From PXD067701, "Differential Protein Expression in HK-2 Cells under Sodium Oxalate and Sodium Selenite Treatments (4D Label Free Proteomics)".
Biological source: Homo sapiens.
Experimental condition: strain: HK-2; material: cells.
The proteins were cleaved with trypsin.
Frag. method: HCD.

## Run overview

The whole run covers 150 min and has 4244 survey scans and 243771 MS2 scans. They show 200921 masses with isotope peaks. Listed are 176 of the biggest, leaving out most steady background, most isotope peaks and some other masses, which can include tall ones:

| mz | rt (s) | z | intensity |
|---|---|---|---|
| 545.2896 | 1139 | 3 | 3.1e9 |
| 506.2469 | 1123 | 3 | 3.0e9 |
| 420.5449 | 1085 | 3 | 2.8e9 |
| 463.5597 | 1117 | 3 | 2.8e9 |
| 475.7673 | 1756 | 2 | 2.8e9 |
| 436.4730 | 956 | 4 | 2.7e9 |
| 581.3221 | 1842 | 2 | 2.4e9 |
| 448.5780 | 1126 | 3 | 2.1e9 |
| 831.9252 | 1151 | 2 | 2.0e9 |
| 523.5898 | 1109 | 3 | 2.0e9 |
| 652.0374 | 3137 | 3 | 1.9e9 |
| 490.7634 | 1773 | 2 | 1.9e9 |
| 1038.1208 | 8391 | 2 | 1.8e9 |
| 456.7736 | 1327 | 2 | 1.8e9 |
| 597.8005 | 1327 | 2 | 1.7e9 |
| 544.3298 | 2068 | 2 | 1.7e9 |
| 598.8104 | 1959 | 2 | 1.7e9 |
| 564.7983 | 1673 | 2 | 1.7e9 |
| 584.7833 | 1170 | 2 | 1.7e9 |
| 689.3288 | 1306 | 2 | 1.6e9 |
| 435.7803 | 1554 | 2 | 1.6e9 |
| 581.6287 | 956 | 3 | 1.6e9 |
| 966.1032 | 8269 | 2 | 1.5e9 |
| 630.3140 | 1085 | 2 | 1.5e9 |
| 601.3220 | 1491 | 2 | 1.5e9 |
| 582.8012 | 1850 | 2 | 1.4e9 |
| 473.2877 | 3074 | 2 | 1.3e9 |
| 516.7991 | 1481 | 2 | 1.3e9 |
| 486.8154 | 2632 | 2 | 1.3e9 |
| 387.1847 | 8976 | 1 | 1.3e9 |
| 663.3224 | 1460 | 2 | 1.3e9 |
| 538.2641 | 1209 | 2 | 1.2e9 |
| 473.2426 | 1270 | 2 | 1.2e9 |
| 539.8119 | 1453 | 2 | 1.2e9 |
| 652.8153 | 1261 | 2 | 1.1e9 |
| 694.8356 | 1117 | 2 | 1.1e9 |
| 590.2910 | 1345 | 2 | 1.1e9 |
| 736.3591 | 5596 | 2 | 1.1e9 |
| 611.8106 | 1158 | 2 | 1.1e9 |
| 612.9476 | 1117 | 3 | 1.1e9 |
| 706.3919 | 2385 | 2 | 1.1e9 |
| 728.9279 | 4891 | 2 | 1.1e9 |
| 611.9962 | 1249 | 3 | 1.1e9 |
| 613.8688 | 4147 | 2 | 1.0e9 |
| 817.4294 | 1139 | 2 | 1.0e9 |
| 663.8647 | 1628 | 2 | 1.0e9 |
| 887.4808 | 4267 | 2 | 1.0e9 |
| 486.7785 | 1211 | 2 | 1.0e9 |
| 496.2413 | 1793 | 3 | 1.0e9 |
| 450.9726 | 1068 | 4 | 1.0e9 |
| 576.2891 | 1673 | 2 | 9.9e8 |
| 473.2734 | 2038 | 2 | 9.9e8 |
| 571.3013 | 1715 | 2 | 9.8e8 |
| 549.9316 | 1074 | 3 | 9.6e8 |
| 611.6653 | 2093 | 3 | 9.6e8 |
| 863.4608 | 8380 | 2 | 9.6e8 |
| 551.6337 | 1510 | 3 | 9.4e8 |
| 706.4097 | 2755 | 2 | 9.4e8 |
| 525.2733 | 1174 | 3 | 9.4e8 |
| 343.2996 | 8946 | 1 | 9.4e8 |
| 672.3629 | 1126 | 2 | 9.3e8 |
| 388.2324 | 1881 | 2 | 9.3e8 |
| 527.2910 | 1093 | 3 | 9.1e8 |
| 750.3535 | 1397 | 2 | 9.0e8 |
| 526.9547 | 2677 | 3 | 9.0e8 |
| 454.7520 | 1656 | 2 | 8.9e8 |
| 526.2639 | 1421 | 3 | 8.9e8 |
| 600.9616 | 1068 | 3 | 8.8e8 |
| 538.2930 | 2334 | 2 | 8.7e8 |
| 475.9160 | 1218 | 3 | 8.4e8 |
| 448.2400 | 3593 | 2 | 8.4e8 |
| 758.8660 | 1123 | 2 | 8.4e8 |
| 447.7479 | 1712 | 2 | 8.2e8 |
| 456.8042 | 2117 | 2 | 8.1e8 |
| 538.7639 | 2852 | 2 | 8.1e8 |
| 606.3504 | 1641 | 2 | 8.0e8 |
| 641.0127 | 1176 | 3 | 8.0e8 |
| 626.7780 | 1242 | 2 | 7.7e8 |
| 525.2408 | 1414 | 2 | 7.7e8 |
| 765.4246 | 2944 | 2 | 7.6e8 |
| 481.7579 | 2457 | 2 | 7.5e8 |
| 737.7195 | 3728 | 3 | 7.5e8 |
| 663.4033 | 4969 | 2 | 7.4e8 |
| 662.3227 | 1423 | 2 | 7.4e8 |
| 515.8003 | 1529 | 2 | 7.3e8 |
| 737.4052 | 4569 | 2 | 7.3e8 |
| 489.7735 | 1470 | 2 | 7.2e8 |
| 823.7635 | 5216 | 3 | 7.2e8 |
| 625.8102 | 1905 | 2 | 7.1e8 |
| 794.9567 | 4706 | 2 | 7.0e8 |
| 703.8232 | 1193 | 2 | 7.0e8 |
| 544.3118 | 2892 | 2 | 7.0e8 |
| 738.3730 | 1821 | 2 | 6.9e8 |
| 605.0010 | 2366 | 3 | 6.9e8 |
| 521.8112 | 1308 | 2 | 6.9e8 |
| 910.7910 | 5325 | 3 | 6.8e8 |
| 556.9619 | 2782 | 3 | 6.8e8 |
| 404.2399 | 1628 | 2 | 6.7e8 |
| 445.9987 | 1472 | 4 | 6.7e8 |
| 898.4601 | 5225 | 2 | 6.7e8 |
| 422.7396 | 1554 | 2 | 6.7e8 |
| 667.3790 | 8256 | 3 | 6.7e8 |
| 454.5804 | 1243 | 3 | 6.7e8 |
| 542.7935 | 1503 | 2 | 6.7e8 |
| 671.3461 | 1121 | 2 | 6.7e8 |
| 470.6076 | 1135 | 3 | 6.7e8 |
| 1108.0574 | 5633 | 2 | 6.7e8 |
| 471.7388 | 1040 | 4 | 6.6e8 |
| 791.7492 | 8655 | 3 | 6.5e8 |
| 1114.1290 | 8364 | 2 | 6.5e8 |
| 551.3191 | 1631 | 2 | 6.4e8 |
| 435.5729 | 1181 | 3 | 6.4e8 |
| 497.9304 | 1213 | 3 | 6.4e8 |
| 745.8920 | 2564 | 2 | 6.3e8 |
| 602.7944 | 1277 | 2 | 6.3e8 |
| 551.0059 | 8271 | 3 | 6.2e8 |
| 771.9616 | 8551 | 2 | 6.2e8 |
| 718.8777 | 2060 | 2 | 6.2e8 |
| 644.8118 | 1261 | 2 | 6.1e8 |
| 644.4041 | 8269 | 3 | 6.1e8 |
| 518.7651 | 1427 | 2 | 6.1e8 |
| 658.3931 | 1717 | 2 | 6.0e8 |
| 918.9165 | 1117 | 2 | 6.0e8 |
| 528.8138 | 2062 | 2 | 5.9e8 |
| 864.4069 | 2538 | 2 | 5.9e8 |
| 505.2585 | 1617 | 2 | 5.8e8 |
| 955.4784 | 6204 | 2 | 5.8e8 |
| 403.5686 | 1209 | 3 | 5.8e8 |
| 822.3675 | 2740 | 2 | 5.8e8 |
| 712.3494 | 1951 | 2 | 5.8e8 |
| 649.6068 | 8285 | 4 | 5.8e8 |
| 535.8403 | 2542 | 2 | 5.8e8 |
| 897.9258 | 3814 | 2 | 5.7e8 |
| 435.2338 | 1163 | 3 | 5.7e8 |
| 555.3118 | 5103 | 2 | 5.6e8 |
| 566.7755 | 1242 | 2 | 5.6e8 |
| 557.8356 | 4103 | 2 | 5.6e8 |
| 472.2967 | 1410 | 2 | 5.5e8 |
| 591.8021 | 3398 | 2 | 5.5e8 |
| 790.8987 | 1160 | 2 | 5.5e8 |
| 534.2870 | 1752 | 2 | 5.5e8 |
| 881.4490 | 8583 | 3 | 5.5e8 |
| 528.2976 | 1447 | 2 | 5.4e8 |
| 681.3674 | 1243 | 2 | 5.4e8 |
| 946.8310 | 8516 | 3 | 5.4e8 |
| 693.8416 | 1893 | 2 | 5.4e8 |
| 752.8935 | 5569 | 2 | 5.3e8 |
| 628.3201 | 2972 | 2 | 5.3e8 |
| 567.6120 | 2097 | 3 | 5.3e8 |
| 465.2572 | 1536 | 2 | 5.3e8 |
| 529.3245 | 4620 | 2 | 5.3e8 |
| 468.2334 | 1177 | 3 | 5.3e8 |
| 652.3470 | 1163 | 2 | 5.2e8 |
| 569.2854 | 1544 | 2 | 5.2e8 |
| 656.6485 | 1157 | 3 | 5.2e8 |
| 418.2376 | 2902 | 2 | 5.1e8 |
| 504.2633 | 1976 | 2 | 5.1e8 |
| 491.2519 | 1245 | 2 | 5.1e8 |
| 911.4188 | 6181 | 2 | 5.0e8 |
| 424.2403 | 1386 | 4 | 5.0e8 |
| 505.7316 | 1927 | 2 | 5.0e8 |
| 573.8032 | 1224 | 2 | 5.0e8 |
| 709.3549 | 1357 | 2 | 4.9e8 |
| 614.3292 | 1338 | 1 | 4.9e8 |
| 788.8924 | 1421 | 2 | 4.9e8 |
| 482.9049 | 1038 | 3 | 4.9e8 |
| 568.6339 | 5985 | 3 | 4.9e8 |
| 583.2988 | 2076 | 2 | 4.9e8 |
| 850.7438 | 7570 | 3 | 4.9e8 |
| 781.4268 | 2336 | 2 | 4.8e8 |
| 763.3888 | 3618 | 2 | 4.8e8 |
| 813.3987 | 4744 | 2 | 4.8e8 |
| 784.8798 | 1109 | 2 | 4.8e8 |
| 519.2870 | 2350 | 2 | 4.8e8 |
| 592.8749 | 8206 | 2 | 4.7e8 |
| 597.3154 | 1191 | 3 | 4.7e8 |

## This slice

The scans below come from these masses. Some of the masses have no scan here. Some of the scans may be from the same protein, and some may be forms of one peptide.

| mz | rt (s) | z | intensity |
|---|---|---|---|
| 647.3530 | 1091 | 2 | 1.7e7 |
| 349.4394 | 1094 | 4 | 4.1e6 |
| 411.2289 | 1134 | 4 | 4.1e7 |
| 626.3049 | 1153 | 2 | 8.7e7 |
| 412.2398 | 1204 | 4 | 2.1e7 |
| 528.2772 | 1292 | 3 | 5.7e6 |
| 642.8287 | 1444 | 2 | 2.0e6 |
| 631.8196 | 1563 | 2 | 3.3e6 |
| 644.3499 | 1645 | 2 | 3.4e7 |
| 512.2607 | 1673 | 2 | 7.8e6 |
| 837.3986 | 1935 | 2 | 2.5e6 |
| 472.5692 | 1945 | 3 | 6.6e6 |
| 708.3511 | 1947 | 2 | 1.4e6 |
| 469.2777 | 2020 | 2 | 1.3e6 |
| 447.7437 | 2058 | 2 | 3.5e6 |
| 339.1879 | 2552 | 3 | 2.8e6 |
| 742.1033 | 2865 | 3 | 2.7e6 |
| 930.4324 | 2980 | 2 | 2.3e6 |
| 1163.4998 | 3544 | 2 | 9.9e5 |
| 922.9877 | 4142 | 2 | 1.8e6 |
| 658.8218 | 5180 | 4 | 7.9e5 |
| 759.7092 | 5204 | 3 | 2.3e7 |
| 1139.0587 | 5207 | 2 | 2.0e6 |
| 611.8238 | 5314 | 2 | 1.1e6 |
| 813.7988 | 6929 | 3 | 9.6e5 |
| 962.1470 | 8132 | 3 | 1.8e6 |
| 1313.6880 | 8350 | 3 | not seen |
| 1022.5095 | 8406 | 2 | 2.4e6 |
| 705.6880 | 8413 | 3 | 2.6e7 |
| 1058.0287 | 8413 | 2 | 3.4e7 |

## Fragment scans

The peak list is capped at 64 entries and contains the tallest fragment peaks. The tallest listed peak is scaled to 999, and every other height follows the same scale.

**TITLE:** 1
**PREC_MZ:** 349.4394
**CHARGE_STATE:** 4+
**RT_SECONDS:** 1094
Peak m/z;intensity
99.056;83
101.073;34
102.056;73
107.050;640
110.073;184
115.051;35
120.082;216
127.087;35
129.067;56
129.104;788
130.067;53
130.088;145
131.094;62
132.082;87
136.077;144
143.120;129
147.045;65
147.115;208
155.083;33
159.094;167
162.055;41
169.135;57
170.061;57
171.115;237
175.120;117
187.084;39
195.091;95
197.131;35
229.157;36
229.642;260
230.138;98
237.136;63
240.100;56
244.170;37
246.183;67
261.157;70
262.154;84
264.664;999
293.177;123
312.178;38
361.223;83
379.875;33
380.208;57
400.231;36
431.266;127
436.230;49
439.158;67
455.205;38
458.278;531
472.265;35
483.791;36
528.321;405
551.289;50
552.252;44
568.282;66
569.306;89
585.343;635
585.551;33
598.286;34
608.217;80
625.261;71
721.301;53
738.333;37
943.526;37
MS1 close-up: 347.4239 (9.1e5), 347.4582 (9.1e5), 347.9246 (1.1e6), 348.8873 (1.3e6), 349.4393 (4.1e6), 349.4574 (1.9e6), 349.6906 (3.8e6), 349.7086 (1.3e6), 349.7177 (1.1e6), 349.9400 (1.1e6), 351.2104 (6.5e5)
Peak identities:
102.056 → E immonium
110.073 → H immonium
159.094 → W immonium
175.120 → y1
229.642 → y4(2+)
262.154 → y2
361.223 → y3
379.875 → y10(3+)
458.278 → y4
472.265 → y8(2+)
569.306 → y10(2+)
943.526 → y8
Candidate: AWGHDELKPVSR (99%)

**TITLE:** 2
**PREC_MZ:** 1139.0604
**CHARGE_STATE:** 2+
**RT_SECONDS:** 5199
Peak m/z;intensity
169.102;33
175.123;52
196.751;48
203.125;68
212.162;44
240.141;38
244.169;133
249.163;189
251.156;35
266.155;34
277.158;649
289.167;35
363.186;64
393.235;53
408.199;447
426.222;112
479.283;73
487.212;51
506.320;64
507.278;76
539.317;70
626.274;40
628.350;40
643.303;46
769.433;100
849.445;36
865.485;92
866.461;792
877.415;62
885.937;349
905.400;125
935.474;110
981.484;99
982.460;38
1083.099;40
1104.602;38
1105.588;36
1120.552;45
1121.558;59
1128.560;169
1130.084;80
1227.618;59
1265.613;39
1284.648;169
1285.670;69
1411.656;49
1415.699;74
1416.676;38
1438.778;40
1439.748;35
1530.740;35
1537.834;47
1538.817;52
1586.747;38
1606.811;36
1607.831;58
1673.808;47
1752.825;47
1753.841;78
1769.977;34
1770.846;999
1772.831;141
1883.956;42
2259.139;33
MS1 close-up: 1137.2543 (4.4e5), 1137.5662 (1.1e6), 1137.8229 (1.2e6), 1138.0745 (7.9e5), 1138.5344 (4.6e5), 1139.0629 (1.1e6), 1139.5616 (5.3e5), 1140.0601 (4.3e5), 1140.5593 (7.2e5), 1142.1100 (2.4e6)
Peak identities:
175.123 → y1
249.163 → a2
251.156 → int IH
277.158 → b2
289.167 → y2
408.199 → b3
426.222 → y3
507.278 → b4
539.317 → y4
849.445 → y7-NH3
866.461 → y7
877.415 → y16-NH3(2+)
885.937 → y16(2+)
935.474 → y17(2+)
981.484 → y8
1128.560 → y9
1227.618 → y10
1284.648 → y11
1411.656 → b13
1415.699 → y12
1586.747 → y14
1673.808 → y15
1752.825 → y16-H2O
1753.841 → y16-NH3
1770.846 → y16
Candidate: YIMVPSGNMGVFDPTEIHNR (99%)

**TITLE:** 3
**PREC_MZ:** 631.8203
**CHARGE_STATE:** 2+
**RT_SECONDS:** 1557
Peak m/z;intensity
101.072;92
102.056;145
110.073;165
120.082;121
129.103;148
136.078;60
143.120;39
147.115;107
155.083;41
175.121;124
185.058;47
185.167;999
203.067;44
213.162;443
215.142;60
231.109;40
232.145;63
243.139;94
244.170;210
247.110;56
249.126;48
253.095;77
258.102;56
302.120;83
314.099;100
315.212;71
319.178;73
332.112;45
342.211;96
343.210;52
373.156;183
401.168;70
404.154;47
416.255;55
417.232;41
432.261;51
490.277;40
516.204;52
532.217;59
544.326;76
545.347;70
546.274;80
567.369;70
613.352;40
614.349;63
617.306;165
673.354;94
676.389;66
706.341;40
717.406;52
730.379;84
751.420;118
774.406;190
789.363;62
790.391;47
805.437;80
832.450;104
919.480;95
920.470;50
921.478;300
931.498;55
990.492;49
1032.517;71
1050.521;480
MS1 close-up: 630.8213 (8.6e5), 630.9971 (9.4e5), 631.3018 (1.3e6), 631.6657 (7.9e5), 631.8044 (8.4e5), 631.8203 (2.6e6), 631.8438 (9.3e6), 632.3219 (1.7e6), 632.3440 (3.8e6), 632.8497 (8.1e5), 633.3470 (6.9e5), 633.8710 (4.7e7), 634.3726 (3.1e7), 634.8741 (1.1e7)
Peak identities:
102.056 → E immonium
175.121 → y1
232.145 → y2
319.178 → y3
432.261 → y4
545.347 → y5
676.389 → y6
805.437 → y7
919.480 → y8
Candidate: GGASANEMLLSGR (90%)

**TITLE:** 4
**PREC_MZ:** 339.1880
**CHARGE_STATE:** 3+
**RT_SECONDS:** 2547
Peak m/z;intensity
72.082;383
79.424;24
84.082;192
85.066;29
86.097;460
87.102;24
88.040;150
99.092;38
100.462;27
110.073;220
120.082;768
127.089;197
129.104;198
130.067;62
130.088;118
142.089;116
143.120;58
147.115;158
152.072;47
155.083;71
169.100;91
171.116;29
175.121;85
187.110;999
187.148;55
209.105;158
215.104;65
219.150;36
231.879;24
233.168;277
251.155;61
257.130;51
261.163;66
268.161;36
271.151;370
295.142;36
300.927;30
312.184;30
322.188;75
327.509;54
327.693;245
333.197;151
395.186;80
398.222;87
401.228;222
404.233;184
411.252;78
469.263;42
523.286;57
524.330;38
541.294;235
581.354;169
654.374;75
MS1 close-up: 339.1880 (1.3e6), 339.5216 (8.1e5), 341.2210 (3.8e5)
Peak identities:
72.082 → V immonium
84.082 → K-NH3 immonium
86.097 → L/I immonium
87.102 → L/I immonium+i
88.040 → a1
110.073 → H immonium
120.082 → F immonium
129.104 → y1-H2O
130.088 → y1-NH3
147.115 → y1
187.110 → a2
209.105 → int HA
215.104 → b2
233.168 → int FL-CO
251.155 → int LH
261.163 → int FL
271.151 → y4(2+)
322.188 → int LHA
327.693 → y5(2+)
333.197 → y2
395.186 → int HAW
398.222 → int FLH
401.228 → y6(2+)
404.233 → y3
469.263 → int FLHA
523.286 → y4-H2O
541.294 → y4
654.374 → y5
Candidate: DVFLHAWK (99%)

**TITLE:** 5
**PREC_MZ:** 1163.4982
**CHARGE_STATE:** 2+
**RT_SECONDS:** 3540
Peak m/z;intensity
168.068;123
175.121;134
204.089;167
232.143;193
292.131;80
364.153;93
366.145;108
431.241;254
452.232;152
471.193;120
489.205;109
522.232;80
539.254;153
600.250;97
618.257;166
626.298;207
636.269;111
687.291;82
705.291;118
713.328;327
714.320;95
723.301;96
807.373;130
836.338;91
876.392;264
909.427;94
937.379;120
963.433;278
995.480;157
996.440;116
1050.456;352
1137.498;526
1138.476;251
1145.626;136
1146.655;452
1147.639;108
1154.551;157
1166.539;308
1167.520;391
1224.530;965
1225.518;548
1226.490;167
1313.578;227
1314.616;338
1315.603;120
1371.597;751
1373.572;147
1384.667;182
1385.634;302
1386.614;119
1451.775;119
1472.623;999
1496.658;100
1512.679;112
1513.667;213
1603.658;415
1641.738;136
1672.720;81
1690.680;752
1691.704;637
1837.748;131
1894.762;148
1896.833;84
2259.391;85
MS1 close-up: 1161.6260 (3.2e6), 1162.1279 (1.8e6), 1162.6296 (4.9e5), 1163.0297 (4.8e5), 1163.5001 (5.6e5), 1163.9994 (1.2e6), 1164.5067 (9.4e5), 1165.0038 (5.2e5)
Peak identities:
175.121 → y1
232.143 → y2
292.131 → int SGF
452.232 → y4
471.193 → b6-H2O
489.205 → b6
522.232 → y5-NH3
539.254 → y5
618.257 → b7-H2O
626.298 → y6
636.269 → b7
705.291 → b8-H2O
713.328 → y7
723.301 → b8
836.338 → b9-H2O
876.392 → y8
937.379 → b10-H2O
963.433 → y9
1050.456 → y10
1137.498 → y11
1224.530 → y12
1371.597 → y13
1472.623 → y14
1603.658 → y15
1672.720 → y16-H2O
1690.680 → y16
1837.748 → y17
1894.762 → y18
Candidate: DATGSGFSMTFSSSSYSSSGYGR (99%)

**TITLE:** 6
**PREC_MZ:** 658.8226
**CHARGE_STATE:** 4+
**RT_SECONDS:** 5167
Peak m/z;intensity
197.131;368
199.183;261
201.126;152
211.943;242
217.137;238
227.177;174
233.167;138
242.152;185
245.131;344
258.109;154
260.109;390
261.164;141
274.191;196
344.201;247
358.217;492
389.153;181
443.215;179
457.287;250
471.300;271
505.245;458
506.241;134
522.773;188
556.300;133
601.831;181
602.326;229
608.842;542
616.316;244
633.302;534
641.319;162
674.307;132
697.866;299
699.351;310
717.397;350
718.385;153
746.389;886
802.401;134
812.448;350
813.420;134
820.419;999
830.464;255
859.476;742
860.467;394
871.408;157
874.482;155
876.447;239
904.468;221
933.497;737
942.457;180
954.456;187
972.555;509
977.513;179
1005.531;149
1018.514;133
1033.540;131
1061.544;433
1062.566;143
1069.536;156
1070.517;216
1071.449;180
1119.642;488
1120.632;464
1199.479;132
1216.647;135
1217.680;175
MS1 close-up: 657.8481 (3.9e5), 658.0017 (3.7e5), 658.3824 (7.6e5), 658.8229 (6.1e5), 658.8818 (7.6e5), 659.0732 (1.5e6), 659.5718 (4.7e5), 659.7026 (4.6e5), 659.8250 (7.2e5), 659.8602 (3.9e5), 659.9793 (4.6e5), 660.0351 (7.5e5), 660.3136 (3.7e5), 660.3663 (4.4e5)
Peak identities:
260.109 → b2
389.153 → b3
443.215 → y3
522.773 → y8-NH3(2+)
556.300 → y4
802.401 → y13(2+)
820.419 → y6
933.497 → y7
1061.544 → y8
Candidate: MQEPSAHTFDDAQLQIYTLMHR (90%)

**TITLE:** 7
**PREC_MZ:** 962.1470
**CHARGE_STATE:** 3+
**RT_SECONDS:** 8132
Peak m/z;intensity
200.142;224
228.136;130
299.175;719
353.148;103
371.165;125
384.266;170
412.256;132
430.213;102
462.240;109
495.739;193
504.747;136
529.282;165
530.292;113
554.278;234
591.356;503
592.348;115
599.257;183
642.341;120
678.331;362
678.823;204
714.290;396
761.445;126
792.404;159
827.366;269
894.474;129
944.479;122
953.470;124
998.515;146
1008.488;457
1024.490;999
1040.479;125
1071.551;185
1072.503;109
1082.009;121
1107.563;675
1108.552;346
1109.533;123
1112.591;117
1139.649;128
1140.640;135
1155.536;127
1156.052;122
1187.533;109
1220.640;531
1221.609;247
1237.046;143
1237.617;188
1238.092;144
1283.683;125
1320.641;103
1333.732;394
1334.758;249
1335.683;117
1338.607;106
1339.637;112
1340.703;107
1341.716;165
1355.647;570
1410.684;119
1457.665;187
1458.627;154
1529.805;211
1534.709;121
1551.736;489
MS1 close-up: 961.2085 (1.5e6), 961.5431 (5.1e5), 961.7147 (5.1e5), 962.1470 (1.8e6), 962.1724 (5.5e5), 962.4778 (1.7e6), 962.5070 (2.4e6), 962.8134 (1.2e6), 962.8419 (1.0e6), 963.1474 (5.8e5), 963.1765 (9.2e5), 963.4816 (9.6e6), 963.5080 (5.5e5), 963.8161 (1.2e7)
Peak identities:
299.175 → b3
412.256 → b4
591.356 → y5
761.445 → y7
1024.490 → y18(2+)
1082.009 → y19(2+)
1155.536 → y20(2+)
1187.533 → b21-NH3(2+)
1237.046 → y21(2+)
Candidate: IANIYFDPGLQC[Carbamidomethyl]GDHC[Carbamidomethyl]YVGLPFLSK (90%)

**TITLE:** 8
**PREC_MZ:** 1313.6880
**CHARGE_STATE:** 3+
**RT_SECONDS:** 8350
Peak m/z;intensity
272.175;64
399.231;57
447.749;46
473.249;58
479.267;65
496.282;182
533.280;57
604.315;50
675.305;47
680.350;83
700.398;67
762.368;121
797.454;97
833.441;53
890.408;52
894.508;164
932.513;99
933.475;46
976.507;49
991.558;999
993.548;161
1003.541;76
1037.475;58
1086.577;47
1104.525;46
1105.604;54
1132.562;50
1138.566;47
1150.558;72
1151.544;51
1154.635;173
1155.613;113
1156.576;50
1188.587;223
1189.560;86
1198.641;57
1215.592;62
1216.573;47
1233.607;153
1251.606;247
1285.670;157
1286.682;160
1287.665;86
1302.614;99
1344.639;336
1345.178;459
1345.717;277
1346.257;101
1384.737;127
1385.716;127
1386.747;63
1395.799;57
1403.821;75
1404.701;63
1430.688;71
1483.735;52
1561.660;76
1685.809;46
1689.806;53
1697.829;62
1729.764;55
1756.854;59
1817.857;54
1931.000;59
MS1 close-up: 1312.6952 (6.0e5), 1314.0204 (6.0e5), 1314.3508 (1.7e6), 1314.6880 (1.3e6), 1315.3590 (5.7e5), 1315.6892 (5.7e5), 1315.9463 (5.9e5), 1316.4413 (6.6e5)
Peak identities:
399.231 → y7(2+)
473.249 → b6
479.267 → int PPVGGA
496.282 → y9(2+)
700.398 → y6
797.454 → y7
890.408 → b10
894.508 → y8
991.558 → y9
1037.475 → b11
1105.604 → y20(2+)
1150.558 → b12
1154.635 → y10
1233.607 → b13-H2O
1251.606 → b13
1285.670 → y11
1286.682 → y11+i
1384.737 → y12
1386.747 → y27-NH3(2+)
Candidate: SGALGSSQSDFLTPPVGGAPWAVATTVVMYPPPPPPPHR (60%)

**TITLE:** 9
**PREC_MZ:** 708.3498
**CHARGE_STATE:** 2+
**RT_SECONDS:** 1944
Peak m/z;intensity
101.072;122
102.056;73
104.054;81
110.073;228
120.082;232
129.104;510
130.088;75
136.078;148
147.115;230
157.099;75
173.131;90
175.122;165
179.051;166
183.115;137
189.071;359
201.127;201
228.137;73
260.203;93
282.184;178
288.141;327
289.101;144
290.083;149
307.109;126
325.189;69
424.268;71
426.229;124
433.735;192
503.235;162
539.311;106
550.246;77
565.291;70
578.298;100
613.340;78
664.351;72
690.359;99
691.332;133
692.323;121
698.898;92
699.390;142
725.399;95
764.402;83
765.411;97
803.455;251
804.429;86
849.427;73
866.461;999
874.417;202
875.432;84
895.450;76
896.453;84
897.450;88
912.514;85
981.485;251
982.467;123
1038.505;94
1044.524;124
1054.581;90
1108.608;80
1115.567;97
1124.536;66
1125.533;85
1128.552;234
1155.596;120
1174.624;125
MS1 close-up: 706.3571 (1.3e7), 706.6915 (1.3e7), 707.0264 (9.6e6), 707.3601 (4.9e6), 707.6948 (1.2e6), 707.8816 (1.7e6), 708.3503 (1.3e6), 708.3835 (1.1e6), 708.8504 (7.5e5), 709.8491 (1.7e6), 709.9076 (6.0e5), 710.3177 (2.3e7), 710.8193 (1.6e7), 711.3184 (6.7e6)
Relative to scan 2, the neutral mass is about 861.42 Da lighter. The peaks in common include scan 2's y1, y3, y4, y7, y8 and y9. Moved by the same mass: that scan's b13 to 550.246 (b5 here).
Peak identities:
102.056 → E immonium
104.054 → M immonium
110.073 → H immonium
120.082 → F immonium
175.122 → y1
189.071 → b2
288.141 → b3
426.229 → y3
433.735 → y7(2+)
539.311 → y4
550.246 → b5
578.298 → int PTEIH
849.427 → y7-NH3
866.461 → y7
981.485 → y8
1128.552 → y9
Candidate: MGVFDPTEIHNR (99%)

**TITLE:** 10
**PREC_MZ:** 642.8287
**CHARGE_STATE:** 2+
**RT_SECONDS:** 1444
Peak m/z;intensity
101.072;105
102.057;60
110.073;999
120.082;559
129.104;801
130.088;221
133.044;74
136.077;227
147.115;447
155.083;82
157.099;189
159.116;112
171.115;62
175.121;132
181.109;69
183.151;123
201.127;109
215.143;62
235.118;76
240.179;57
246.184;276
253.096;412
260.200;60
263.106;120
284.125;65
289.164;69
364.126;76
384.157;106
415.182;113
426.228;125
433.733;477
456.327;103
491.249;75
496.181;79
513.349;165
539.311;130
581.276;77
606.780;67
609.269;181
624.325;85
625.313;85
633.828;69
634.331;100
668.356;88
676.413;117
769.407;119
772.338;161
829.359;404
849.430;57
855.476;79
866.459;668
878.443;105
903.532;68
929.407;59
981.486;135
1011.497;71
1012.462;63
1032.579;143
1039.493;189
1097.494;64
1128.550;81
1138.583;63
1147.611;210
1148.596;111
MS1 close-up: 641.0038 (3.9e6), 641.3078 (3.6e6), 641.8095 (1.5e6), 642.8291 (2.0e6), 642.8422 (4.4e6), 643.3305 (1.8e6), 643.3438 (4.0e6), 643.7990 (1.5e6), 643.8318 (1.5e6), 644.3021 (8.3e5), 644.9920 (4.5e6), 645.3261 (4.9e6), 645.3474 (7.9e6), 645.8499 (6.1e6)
Compared with scan 9, this peptide measures about 131.04 Da lighter. Shared peaks include scan 9's y1, y3, y4, y7, y7(2+), y8 and y9. Shifted by that mass: scan 9's b3 to 157.099 (b2 here).
Peak identities:
102.057 → E immonium
110.073 → H immonium
120.082 → F immonium
129.104 → a2
157.099 → b2
175.121 → y1
263.106 → int FD
289.164 → y2
426.228 → y3
433.733 → y7(2+)
491.249 → y8(2+)
539.311 → y4
633.828 → p-H2O(2+)
634.331 → p-H2O(2+)+i
668.356 → y5
769.407 → y6
849.430 → y7-NH3
866.459 → y7
981.486 → y8
1128.550 → y9
Candidate: GVFDPTEIHNR (99%)

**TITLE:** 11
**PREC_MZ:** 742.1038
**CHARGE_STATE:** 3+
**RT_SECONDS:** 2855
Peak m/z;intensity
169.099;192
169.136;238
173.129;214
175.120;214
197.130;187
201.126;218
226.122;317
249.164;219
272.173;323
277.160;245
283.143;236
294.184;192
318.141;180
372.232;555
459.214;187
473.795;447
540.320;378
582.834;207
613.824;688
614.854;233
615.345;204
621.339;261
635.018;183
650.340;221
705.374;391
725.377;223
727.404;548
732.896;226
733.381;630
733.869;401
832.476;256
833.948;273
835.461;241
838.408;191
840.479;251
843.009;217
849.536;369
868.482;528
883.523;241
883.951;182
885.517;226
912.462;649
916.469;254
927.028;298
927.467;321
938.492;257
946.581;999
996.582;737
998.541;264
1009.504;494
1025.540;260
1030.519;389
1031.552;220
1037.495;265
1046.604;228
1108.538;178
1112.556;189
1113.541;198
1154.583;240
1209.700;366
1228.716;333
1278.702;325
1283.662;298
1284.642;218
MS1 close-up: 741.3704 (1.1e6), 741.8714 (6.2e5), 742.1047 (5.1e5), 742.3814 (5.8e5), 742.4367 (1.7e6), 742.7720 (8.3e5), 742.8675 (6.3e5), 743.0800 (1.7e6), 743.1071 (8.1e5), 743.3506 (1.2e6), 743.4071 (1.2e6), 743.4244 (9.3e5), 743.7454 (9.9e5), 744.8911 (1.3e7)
Peak identities:
283.143 → int PAN
294.184 → int PPV
372.232 → y3
473.795 → y9(2+)
540.320 → y5
582.834 → b11(2+)
614.854 → y12(2+)
840.479 → a8
849.536 → y8
868.482 → b8
927.028 → b18(2+)
946.581 → y9
996.582 → b9
1228.716 → y12
1278.702 → b12
Candidate: MRPEIAGLKPANPPVLPAPQK (90%)

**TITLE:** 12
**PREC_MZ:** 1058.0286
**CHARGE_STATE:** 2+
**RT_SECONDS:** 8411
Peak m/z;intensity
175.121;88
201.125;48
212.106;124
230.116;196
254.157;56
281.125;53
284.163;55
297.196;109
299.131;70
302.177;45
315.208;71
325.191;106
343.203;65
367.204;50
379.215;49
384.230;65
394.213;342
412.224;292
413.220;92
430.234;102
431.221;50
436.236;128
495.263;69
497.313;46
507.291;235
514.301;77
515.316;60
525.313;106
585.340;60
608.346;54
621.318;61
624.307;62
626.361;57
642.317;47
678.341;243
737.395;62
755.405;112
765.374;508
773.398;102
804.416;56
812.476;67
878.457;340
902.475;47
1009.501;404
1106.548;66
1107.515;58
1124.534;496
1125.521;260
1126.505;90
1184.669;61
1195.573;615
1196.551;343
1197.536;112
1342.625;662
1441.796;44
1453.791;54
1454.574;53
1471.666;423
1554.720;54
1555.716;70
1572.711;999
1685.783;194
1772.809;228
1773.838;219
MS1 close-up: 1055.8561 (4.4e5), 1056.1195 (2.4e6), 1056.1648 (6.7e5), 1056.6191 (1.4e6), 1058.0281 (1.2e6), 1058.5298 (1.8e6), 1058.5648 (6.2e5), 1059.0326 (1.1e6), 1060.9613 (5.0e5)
Peak identities:
175.121 → y1
201.125 → int LS
212.106 → b3-H2O
230.116 → b3
284.163 → int TLS-H2O
302.177 → int TLS
315.208 → a4
325.191 → b4-H2O
343.203 → b4
379.215 → y3
412.224 → b5-H2O
430.234 → b5
431.221 → int SITE
436.236 → y4
525.313 → b6-H2O
621.318 → y6
626.361 → b7-H2O
678.341 → y7
755.405 → b8-H2O
765.374 → y8
878.457 → y9
902.475 → b9-H2O
1009.501 → y10
1106.548 → b11
1107.515 → y11-NH3
1124.534 → y11
1195.573 → y12
1342.625 → y13
1471.666 → y14
1554.720 → y15-H2O
1555.716 → y15-NH3
1572.711 → y15
Candidate: AGTLSITEFADMLSGNAGGFR (99%)

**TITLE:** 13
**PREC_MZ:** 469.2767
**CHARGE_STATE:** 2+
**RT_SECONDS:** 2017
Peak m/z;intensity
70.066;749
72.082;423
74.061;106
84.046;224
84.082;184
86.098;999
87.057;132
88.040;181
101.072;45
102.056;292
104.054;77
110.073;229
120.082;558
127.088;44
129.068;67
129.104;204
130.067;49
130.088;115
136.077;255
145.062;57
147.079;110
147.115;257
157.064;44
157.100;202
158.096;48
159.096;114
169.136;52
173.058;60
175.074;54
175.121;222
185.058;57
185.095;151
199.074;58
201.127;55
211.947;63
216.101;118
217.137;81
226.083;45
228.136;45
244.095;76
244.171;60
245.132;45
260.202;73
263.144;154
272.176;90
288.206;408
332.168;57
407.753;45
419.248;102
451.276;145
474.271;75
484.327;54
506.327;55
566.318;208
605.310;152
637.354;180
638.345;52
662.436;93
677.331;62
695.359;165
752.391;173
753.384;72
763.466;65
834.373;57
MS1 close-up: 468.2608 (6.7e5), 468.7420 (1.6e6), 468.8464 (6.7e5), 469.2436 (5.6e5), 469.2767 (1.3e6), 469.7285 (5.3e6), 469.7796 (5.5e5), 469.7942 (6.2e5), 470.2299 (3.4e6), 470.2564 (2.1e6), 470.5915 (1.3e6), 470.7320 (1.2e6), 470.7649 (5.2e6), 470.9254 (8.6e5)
Peak identities:
72.082 → V immonium
74.061 → T immonium
84.082 → K-NH3 immonium
86.098 → L/I immonium
120.082 → F immonium
129.104 → y1-H2O
130.088 → y1-NH3
147.079 → a2
147.115 → y1
157.064 → b2-H2O
175.074 → b2
506.327 → y4
662.436 → y6
763.466 → y7
Candidate: SSTGVLFVK (45%)

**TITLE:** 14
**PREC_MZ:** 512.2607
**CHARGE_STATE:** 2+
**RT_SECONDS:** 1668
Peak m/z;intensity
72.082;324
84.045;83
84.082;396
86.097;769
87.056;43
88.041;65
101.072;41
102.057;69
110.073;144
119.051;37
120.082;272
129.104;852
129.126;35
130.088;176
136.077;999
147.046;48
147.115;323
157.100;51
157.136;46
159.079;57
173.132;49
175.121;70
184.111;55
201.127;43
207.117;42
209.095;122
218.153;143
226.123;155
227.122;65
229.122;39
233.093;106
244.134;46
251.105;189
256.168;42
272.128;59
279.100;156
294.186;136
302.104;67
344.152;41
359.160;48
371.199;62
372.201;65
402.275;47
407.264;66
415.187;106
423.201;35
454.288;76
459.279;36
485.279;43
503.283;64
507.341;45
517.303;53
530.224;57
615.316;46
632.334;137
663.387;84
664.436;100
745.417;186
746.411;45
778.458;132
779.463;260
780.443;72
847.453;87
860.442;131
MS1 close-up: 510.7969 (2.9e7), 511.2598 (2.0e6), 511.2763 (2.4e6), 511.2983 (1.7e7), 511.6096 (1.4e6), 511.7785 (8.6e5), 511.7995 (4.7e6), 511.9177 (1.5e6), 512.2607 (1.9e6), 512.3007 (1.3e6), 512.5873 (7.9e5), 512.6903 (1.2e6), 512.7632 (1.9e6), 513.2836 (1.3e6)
Peak identities:
84.082 → K-NH3 immonium
86.097 → L/I immonium
88.041 → D immonium
129.104 → y1-H2O
130.088 → y1-NH3
136.077 → Y immonium
147.115 → y1
201.127 → y2-NH3
218.153 → y2
251.105 → a2
256.168 → int AIA
279.100 → b2
302.104 → int DDA
344.152 → int DID
371.199 → int DAIA
402.275 → y4
415.187 → int IDDA
517.303 → y5
632.334 → y6
745.417 → y7
860.442 → y8
Candidate: YDIDDAIAK (99%)

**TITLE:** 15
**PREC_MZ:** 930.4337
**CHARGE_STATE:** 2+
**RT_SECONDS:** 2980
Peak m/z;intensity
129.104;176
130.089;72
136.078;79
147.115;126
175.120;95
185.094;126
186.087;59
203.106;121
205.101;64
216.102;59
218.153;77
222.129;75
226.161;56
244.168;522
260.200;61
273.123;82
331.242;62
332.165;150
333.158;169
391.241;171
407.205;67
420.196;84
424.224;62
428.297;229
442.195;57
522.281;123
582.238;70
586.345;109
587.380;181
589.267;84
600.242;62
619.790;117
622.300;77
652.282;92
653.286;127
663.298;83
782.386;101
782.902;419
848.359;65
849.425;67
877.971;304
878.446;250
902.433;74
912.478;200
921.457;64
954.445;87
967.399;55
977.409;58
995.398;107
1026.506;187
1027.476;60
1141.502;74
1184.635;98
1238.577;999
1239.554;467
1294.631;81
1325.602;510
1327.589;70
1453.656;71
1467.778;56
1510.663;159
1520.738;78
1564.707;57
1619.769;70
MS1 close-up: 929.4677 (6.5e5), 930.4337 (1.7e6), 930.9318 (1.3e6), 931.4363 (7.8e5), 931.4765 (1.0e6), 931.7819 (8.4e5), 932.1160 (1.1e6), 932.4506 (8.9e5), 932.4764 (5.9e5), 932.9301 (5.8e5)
Peak identities:
129.104 → y1-H2O
130.089 → y1-NH3
147.115 → y1
185.094 → b2-H2O
203.106 → b2
244.168 → y2
273.123 → int GQS
332.165 → b3-H2O
333.158 → int FGQ
391.241 → y3
407.205 → b4
420.196 → int FGQS
522.281 → y4
619.790 → y11(2+)
622.300 → b6
663.298 → y12(2+)
1026.506 → y9
1141.502 → y10
1238.577 → y11
1325.602 → y12
1453.656 → y13
1510.663 → y14
Candidate: TTFGQSPDGC[Carbamidomethyl]STVMFPK (99%)

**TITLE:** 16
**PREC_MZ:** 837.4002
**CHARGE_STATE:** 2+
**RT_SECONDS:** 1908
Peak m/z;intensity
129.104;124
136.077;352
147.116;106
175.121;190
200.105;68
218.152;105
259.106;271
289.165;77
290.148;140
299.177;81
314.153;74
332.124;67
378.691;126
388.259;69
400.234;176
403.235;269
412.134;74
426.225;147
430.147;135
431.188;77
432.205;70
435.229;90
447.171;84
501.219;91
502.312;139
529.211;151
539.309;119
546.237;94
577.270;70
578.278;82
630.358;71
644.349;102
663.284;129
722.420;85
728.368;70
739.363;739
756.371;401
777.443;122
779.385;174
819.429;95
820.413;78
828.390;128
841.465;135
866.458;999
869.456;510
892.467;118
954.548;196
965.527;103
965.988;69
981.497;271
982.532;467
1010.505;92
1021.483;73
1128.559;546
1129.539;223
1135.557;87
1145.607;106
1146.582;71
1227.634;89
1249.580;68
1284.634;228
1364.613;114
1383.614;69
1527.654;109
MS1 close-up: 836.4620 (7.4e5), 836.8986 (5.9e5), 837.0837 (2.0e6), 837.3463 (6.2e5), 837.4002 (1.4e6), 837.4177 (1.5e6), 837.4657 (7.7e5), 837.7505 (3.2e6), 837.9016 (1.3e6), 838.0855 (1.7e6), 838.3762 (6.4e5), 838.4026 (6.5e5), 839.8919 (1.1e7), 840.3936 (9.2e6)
Relative to scan 9, this peptide measures about 258.10 Da heavier. Recurring here: scan 9's y1, y3, y4, y7, y8 and y9. Shifted by that mass: that scan's b2 to 447.171 (b5 here), b3 to 546.237 (b6 here).
Peak identities:
175.121 → y1
259.106 → b3
289.165 → y2
426.225 → y3
430.147 → b5-NH3
447.171 → b5
529.211 → b6-NH3
539.309 → y4
546.237 → b6
756.371 → y13-H2O(2+)
828.390 → p-H2O(2+)
866.458 → y7
981.497 → y8
1128.559 → y9
1227.634 → y10
1284.634 → y11
Candidate: SGNMGVFDPTEIHNR (99%)

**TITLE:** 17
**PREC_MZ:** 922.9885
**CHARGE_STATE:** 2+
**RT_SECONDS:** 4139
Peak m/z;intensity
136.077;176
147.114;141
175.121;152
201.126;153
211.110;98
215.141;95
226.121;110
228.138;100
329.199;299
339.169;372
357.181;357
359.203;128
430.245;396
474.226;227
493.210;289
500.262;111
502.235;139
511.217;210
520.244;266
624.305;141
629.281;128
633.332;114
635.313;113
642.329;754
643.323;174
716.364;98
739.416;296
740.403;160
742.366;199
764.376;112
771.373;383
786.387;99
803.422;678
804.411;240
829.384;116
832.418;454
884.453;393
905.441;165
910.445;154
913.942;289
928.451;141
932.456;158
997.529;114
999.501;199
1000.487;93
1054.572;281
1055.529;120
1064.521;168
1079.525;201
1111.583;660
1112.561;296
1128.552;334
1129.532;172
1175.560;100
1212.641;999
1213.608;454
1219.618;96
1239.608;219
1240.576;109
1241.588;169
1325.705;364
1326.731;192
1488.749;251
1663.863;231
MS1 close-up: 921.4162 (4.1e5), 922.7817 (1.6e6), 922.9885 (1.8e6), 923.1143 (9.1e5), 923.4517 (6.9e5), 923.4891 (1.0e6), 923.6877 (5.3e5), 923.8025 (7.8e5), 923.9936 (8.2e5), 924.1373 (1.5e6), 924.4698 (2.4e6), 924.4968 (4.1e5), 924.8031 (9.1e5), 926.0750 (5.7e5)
Peak identities:
136.077 → Y immonium
175.121 → y1
201.126 → a2
211.110 → b2-H2O
215.141 → int LT
228.138 → int VQ
329.199 → y3
339.169 → b3-H2O
357.181 → b3
430.245 → y4
502.235 → b4-H2O
520.244 → b4
624.305 → y6-H2O
633.332 → b5
642.329 → y6
716.364 → b6-H2O
771.373 → y7
884.453 → y8
997.529 → y9
1054.572 → y10
1111.583 → y11
1212.641 → y12
1325.705 → y13
1488.749 → y14
Candidate: EVQYLTGGLIEPDTPGR (99%)

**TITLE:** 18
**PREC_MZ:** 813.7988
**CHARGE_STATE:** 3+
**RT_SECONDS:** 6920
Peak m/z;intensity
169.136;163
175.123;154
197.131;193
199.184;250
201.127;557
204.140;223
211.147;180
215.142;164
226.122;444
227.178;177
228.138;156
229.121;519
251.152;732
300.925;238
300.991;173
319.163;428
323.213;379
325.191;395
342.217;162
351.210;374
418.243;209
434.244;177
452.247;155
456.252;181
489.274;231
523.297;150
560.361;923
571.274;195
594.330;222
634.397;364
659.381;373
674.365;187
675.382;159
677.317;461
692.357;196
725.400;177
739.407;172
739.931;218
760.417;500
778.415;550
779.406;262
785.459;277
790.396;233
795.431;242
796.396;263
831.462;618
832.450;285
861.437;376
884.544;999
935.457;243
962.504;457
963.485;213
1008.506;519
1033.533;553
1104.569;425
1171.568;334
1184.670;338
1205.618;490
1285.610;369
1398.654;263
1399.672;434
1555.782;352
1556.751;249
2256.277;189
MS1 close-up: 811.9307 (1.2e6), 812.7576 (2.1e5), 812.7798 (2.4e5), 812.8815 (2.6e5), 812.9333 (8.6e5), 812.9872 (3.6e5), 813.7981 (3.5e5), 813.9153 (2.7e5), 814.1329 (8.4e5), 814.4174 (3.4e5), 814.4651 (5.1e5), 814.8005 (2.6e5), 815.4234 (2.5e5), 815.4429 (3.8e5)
Peak identities:
204.140 → y2
251.152 → b2
319.163 → y3
325.191 → int VPQ
489.274 → y5
560.361 → b5
634.397 → int PLVPQV
659.381 → y7
692.357 → y15-H2O(2+)
760.417 → y8
778.415 → y17(2+)
785.459 → b7
831.462 → y9
884.544 → b8
962.504 → y10
1033.533 → y11
1104.569 → y12
1205.618 → y13
Candidate: IHPLVPQVPGPVTAAMATGLAVN[Deamidated]GK (98%)

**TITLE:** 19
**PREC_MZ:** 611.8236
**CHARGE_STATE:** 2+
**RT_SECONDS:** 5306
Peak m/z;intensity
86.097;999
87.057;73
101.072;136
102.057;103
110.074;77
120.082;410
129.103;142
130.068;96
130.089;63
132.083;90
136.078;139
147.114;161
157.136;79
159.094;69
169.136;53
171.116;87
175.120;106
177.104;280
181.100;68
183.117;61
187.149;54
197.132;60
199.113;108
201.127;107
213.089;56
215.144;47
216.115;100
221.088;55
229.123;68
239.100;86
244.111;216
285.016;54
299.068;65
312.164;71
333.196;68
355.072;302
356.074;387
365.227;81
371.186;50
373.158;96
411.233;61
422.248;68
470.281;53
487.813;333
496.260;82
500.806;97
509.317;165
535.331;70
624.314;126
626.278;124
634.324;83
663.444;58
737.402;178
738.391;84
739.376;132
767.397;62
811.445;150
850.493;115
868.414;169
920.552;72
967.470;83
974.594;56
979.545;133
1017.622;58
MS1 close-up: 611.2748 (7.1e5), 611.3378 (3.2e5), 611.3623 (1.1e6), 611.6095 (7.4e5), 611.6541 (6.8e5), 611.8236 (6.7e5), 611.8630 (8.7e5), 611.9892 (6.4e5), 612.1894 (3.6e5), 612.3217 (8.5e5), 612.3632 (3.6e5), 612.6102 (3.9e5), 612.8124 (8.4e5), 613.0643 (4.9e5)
Peak identities:
86.097 → L/I immonium
101.072 → Q immonium
102.057 → E immonium
120.082 → F immonium
159.094 → W immonium
175.120 → y1
216.115 → a2
244.111 → b2
373.158 → b3
496.260 → y4
624.314 → y5
737.402 → y6
850.493 → y7
979.545 → y8
Candidate: GWEILQSFSR (90%)

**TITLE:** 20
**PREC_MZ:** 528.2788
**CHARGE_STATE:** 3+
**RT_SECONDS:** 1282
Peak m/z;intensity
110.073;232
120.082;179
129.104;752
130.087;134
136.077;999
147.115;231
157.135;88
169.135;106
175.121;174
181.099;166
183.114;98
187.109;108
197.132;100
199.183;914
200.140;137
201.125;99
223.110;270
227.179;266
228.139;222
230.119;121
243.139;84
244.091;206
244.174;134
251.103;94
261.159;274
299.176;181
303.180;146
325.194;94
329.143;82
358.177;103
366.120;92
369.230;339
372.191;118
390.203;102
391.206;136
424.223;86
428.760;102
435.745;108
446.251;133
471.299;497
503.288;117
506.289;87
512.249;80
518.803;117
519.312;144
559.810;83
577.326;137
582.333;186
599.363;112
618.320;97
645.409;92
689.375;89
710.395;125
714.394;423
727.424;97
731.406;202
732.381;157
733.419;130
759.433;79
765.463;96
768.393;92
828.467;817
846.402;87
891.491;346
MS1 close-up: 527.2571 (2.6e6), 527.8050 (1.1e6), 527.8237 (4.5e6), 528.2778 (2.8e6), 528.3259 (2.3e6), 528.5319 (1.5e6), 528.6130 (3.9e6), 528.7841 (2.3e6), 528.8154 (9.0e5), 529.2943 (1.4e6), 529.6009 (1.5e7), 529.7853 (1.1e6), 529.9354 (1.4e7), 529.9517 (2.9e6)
Peak identities:
110.073 → H immonium
136.077 → Y immonium
175.121 → y1
223.110 → a2
228.139 → int GVA
251.103 → b2
369.230 → y3
446.251 → y9(2+)
506.289 → y4
559.810 → y11(2+)
577.326 → y5
733.419 → y7
891.491 → y9
Candidate: YSDVNIGTGVAHPPR (99%)

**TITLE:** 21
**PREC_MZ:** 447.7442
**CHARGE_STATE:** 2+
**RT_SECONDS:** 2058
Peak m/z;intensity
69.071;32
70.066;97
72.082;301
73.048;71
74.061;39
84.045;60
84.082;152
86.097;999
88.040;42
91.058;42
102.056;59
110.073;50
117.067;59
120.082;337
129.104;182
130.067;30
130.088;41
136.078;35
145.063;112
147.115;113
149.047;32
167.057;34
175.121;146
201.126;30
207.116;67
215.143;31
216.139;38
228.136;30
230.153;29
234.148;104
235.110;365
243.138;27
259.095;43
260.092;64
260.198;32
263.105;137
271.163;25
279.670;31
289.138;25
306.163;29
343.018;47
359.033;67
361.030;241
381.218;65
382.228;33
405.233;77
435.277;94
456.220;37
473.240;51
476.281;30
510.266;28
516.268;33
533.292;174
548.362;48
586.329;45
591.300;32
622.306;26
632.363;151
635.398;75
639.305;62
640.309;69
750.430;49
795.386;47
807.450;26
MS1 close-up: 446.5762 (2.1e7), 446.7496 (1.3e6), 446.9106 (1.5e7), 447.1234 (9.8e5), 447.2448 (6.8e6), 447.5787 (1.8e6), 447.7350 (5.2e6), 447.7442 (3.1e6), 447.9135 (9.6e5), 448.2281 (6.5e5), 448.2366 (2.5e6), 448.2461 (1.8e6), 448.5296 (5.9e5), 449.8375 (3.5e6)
Peak identities:
86.097 → L/I immonium
88.040 → D immonium
117.067 → a2
120.082 → F immonium
145.063 → b2
175.121 → y1
260.092 → b3
435.277 → y3
548.362 → y4
635.398 → y5
750.430 → y6
807.450 → y7
Candidate: SGDSLFLR (85%)

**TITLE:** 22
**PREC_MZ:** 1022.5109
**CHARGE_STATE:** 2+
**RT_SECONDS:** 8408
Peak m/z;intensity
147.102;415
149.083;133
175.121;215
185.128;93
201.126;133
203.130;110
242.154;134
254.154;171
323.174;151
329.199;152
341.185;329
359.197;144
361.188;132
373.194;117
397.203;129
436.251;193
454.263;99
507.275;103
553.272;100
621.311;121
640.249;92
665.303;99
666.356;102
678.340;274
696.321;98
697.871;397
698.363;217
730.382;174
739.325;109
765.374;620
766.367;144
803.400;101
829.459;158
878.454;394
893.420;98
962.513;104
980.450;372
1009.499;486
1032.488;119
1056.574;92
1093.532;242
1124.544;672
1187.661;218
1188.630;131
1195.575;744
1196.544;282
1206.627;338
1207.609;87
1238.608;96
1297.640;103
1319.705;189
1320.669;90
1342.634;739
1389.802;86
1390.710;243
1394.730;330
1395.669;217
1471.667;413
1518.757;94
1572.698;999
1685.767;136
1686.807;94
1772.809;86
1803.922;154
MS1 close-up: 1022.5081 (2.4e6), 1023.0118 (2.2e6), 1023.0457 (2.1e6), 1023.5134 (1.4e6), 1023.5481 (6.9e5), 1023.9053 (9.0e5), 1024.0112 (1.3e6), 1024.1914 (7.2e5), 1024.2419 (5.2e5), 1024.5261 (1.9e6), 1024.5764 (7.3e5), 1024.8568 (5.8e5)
Relative to scan 12, the neutral mass is about 71.04 Da lighter. The peaks in common include that scan's y8, y9, y10, y11, y12, y13, y14 and y15. Moved by the same mass: that scan's b5 to 359.197 (b4 here).
Peak identities:
175.121 → y1
201.126 → int LS
254.154 → b3-H2O
341.185 → b4-H2O
359.197 → b4
454.263 → b5-H2O
507.275 → y5
621.311 → y6
678.340 → y7
765.374 → y8
878.454 → y9
1009.499 → y10
1124.544 → y11
1195.575 → y12
1342.634 → y13
1471.667 → y14
1572.698 → y15
1772.809 → y17
Candidate: GTLSITEFADMLSGNAGGFR (99%)

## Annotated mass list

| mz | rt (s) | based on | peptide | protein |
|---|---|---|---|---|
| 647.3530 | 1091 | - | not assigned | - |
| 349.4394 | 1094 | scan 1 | AWGHDELKPVSR | MAN1B1 |
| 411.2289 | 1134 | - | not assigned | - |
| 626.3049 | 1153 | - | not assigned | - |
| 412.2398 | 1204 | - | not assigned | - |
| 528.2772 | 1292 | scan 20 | YSDVNIGTGVAHPPR | MAN1B1 |
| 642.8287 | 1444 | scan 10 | GVFDPTEIHNR | CNIH4 |
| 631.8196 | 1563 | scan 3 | GGASANEMLLSGR | CDYL |
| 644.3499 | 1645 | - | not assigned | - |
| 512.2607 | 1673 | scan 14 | YDIDDAIAK | PLEC |
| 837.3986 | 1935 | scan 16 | SGNMGVFDPTEIHNR | CNIH4 |
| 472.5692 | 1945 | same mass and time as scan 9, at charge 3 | MGVFDPTEIHNR | CNIH4 |
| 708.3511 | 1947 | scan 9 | MGVFDPTEIHNR | CNIH4 |
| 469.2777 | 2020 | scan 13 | SSTGVLFVK (only a guess) | ROR1, if the peptide is right |
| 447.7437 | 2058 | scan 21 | SGDSLFLR | MAN1B1 |
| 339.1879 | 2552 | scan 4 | DVFLHAWK | MAN1B1 |
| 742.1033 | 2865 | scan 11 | MRPEIAGLKPANPPVLPAPQK | MAN1B1 |
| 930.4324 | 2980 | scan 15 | TTFGQSPDGC[Carbamidomethyl]STVMFPK | CDYL |
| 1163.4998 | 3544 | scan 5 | DATGSGFSMTFSSSSYSSSGYGR | PLEC |
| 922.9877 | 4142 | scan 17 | EVQYLTGGLIEPDTPGR | PLEC |
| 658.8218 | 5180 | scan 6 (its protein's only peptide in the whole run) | MQEPSAHTFDDAQLQIYTLMHR | RGS19 (rests on one peptide) |
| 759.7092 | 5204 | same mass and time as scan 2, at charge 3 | YIMVPSGNMGVFDPTEIHNR | CNIH4 |
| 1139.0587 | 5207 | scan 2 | YIMVPSGNMGVFDPTEIHNR | CNIH4 |
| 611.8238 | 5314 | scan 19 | GWEILQSFSR | MAN1B1 |
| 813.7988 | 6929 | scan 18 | IHPLVPQVPGPVTAAMATGLAVN[Deamidated]GK | CDYL |
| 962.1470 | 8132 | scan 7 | IANIYFDPGLQC[Carbamidomethyl]GDHC[Carbamidomethyl]YVGLPFLSK | TMEM131 |
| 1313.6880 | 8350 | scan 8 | SGALGSSQSDFLTPPVGGAPWAVATTVVMYPPPPPPPHR (uncertain) | MAN1B1, if the peptide is right |
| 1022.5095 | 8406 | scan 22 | GTLSITEFADMLSGNAGGFR | PLEC |
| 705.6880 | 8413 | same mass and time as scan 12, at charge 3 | AGTLSITEFADMLSGNAGGFR | PLEC |
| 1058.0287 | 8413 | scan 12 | AGTLSITEFADMLSGNAGGFR | PLEC |

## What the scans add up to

- Scans 1, 4, 11, 19, 20 and 21: 6 peptides of Endoplasmic reticulum mannosyl-oligosaccharide 1,2-alpha-mannosidase (MAN1B1, Q9UKM7). These scans cover residues 121-141, 255-262, 268-279, 346-353, 374-388 and 620-629 of its 699 residues. Scan 8 may belong here too.
- Scans 2, 9, 10 and 16: 4 peptides of Protein cornichon homolog 4 (CNIH4, Q9P003). These scans cover residues 85-104 of its 139 residues.
- Scans 3, 15 and 18: 3 peptides of Chromodomain Y-like protein (CDYL, Q9Y232). These scans cover residues 260-284, 476-492 and 495-507 of its 598 residues.
- Scans 5, 12, 14, 17 and 22: 5 peptides of Plectin (PLEC, Q15149). These scans cover residues 4340-4348, 4361-4381, 4526-4542 and 4644-4666 of its 4684 residues.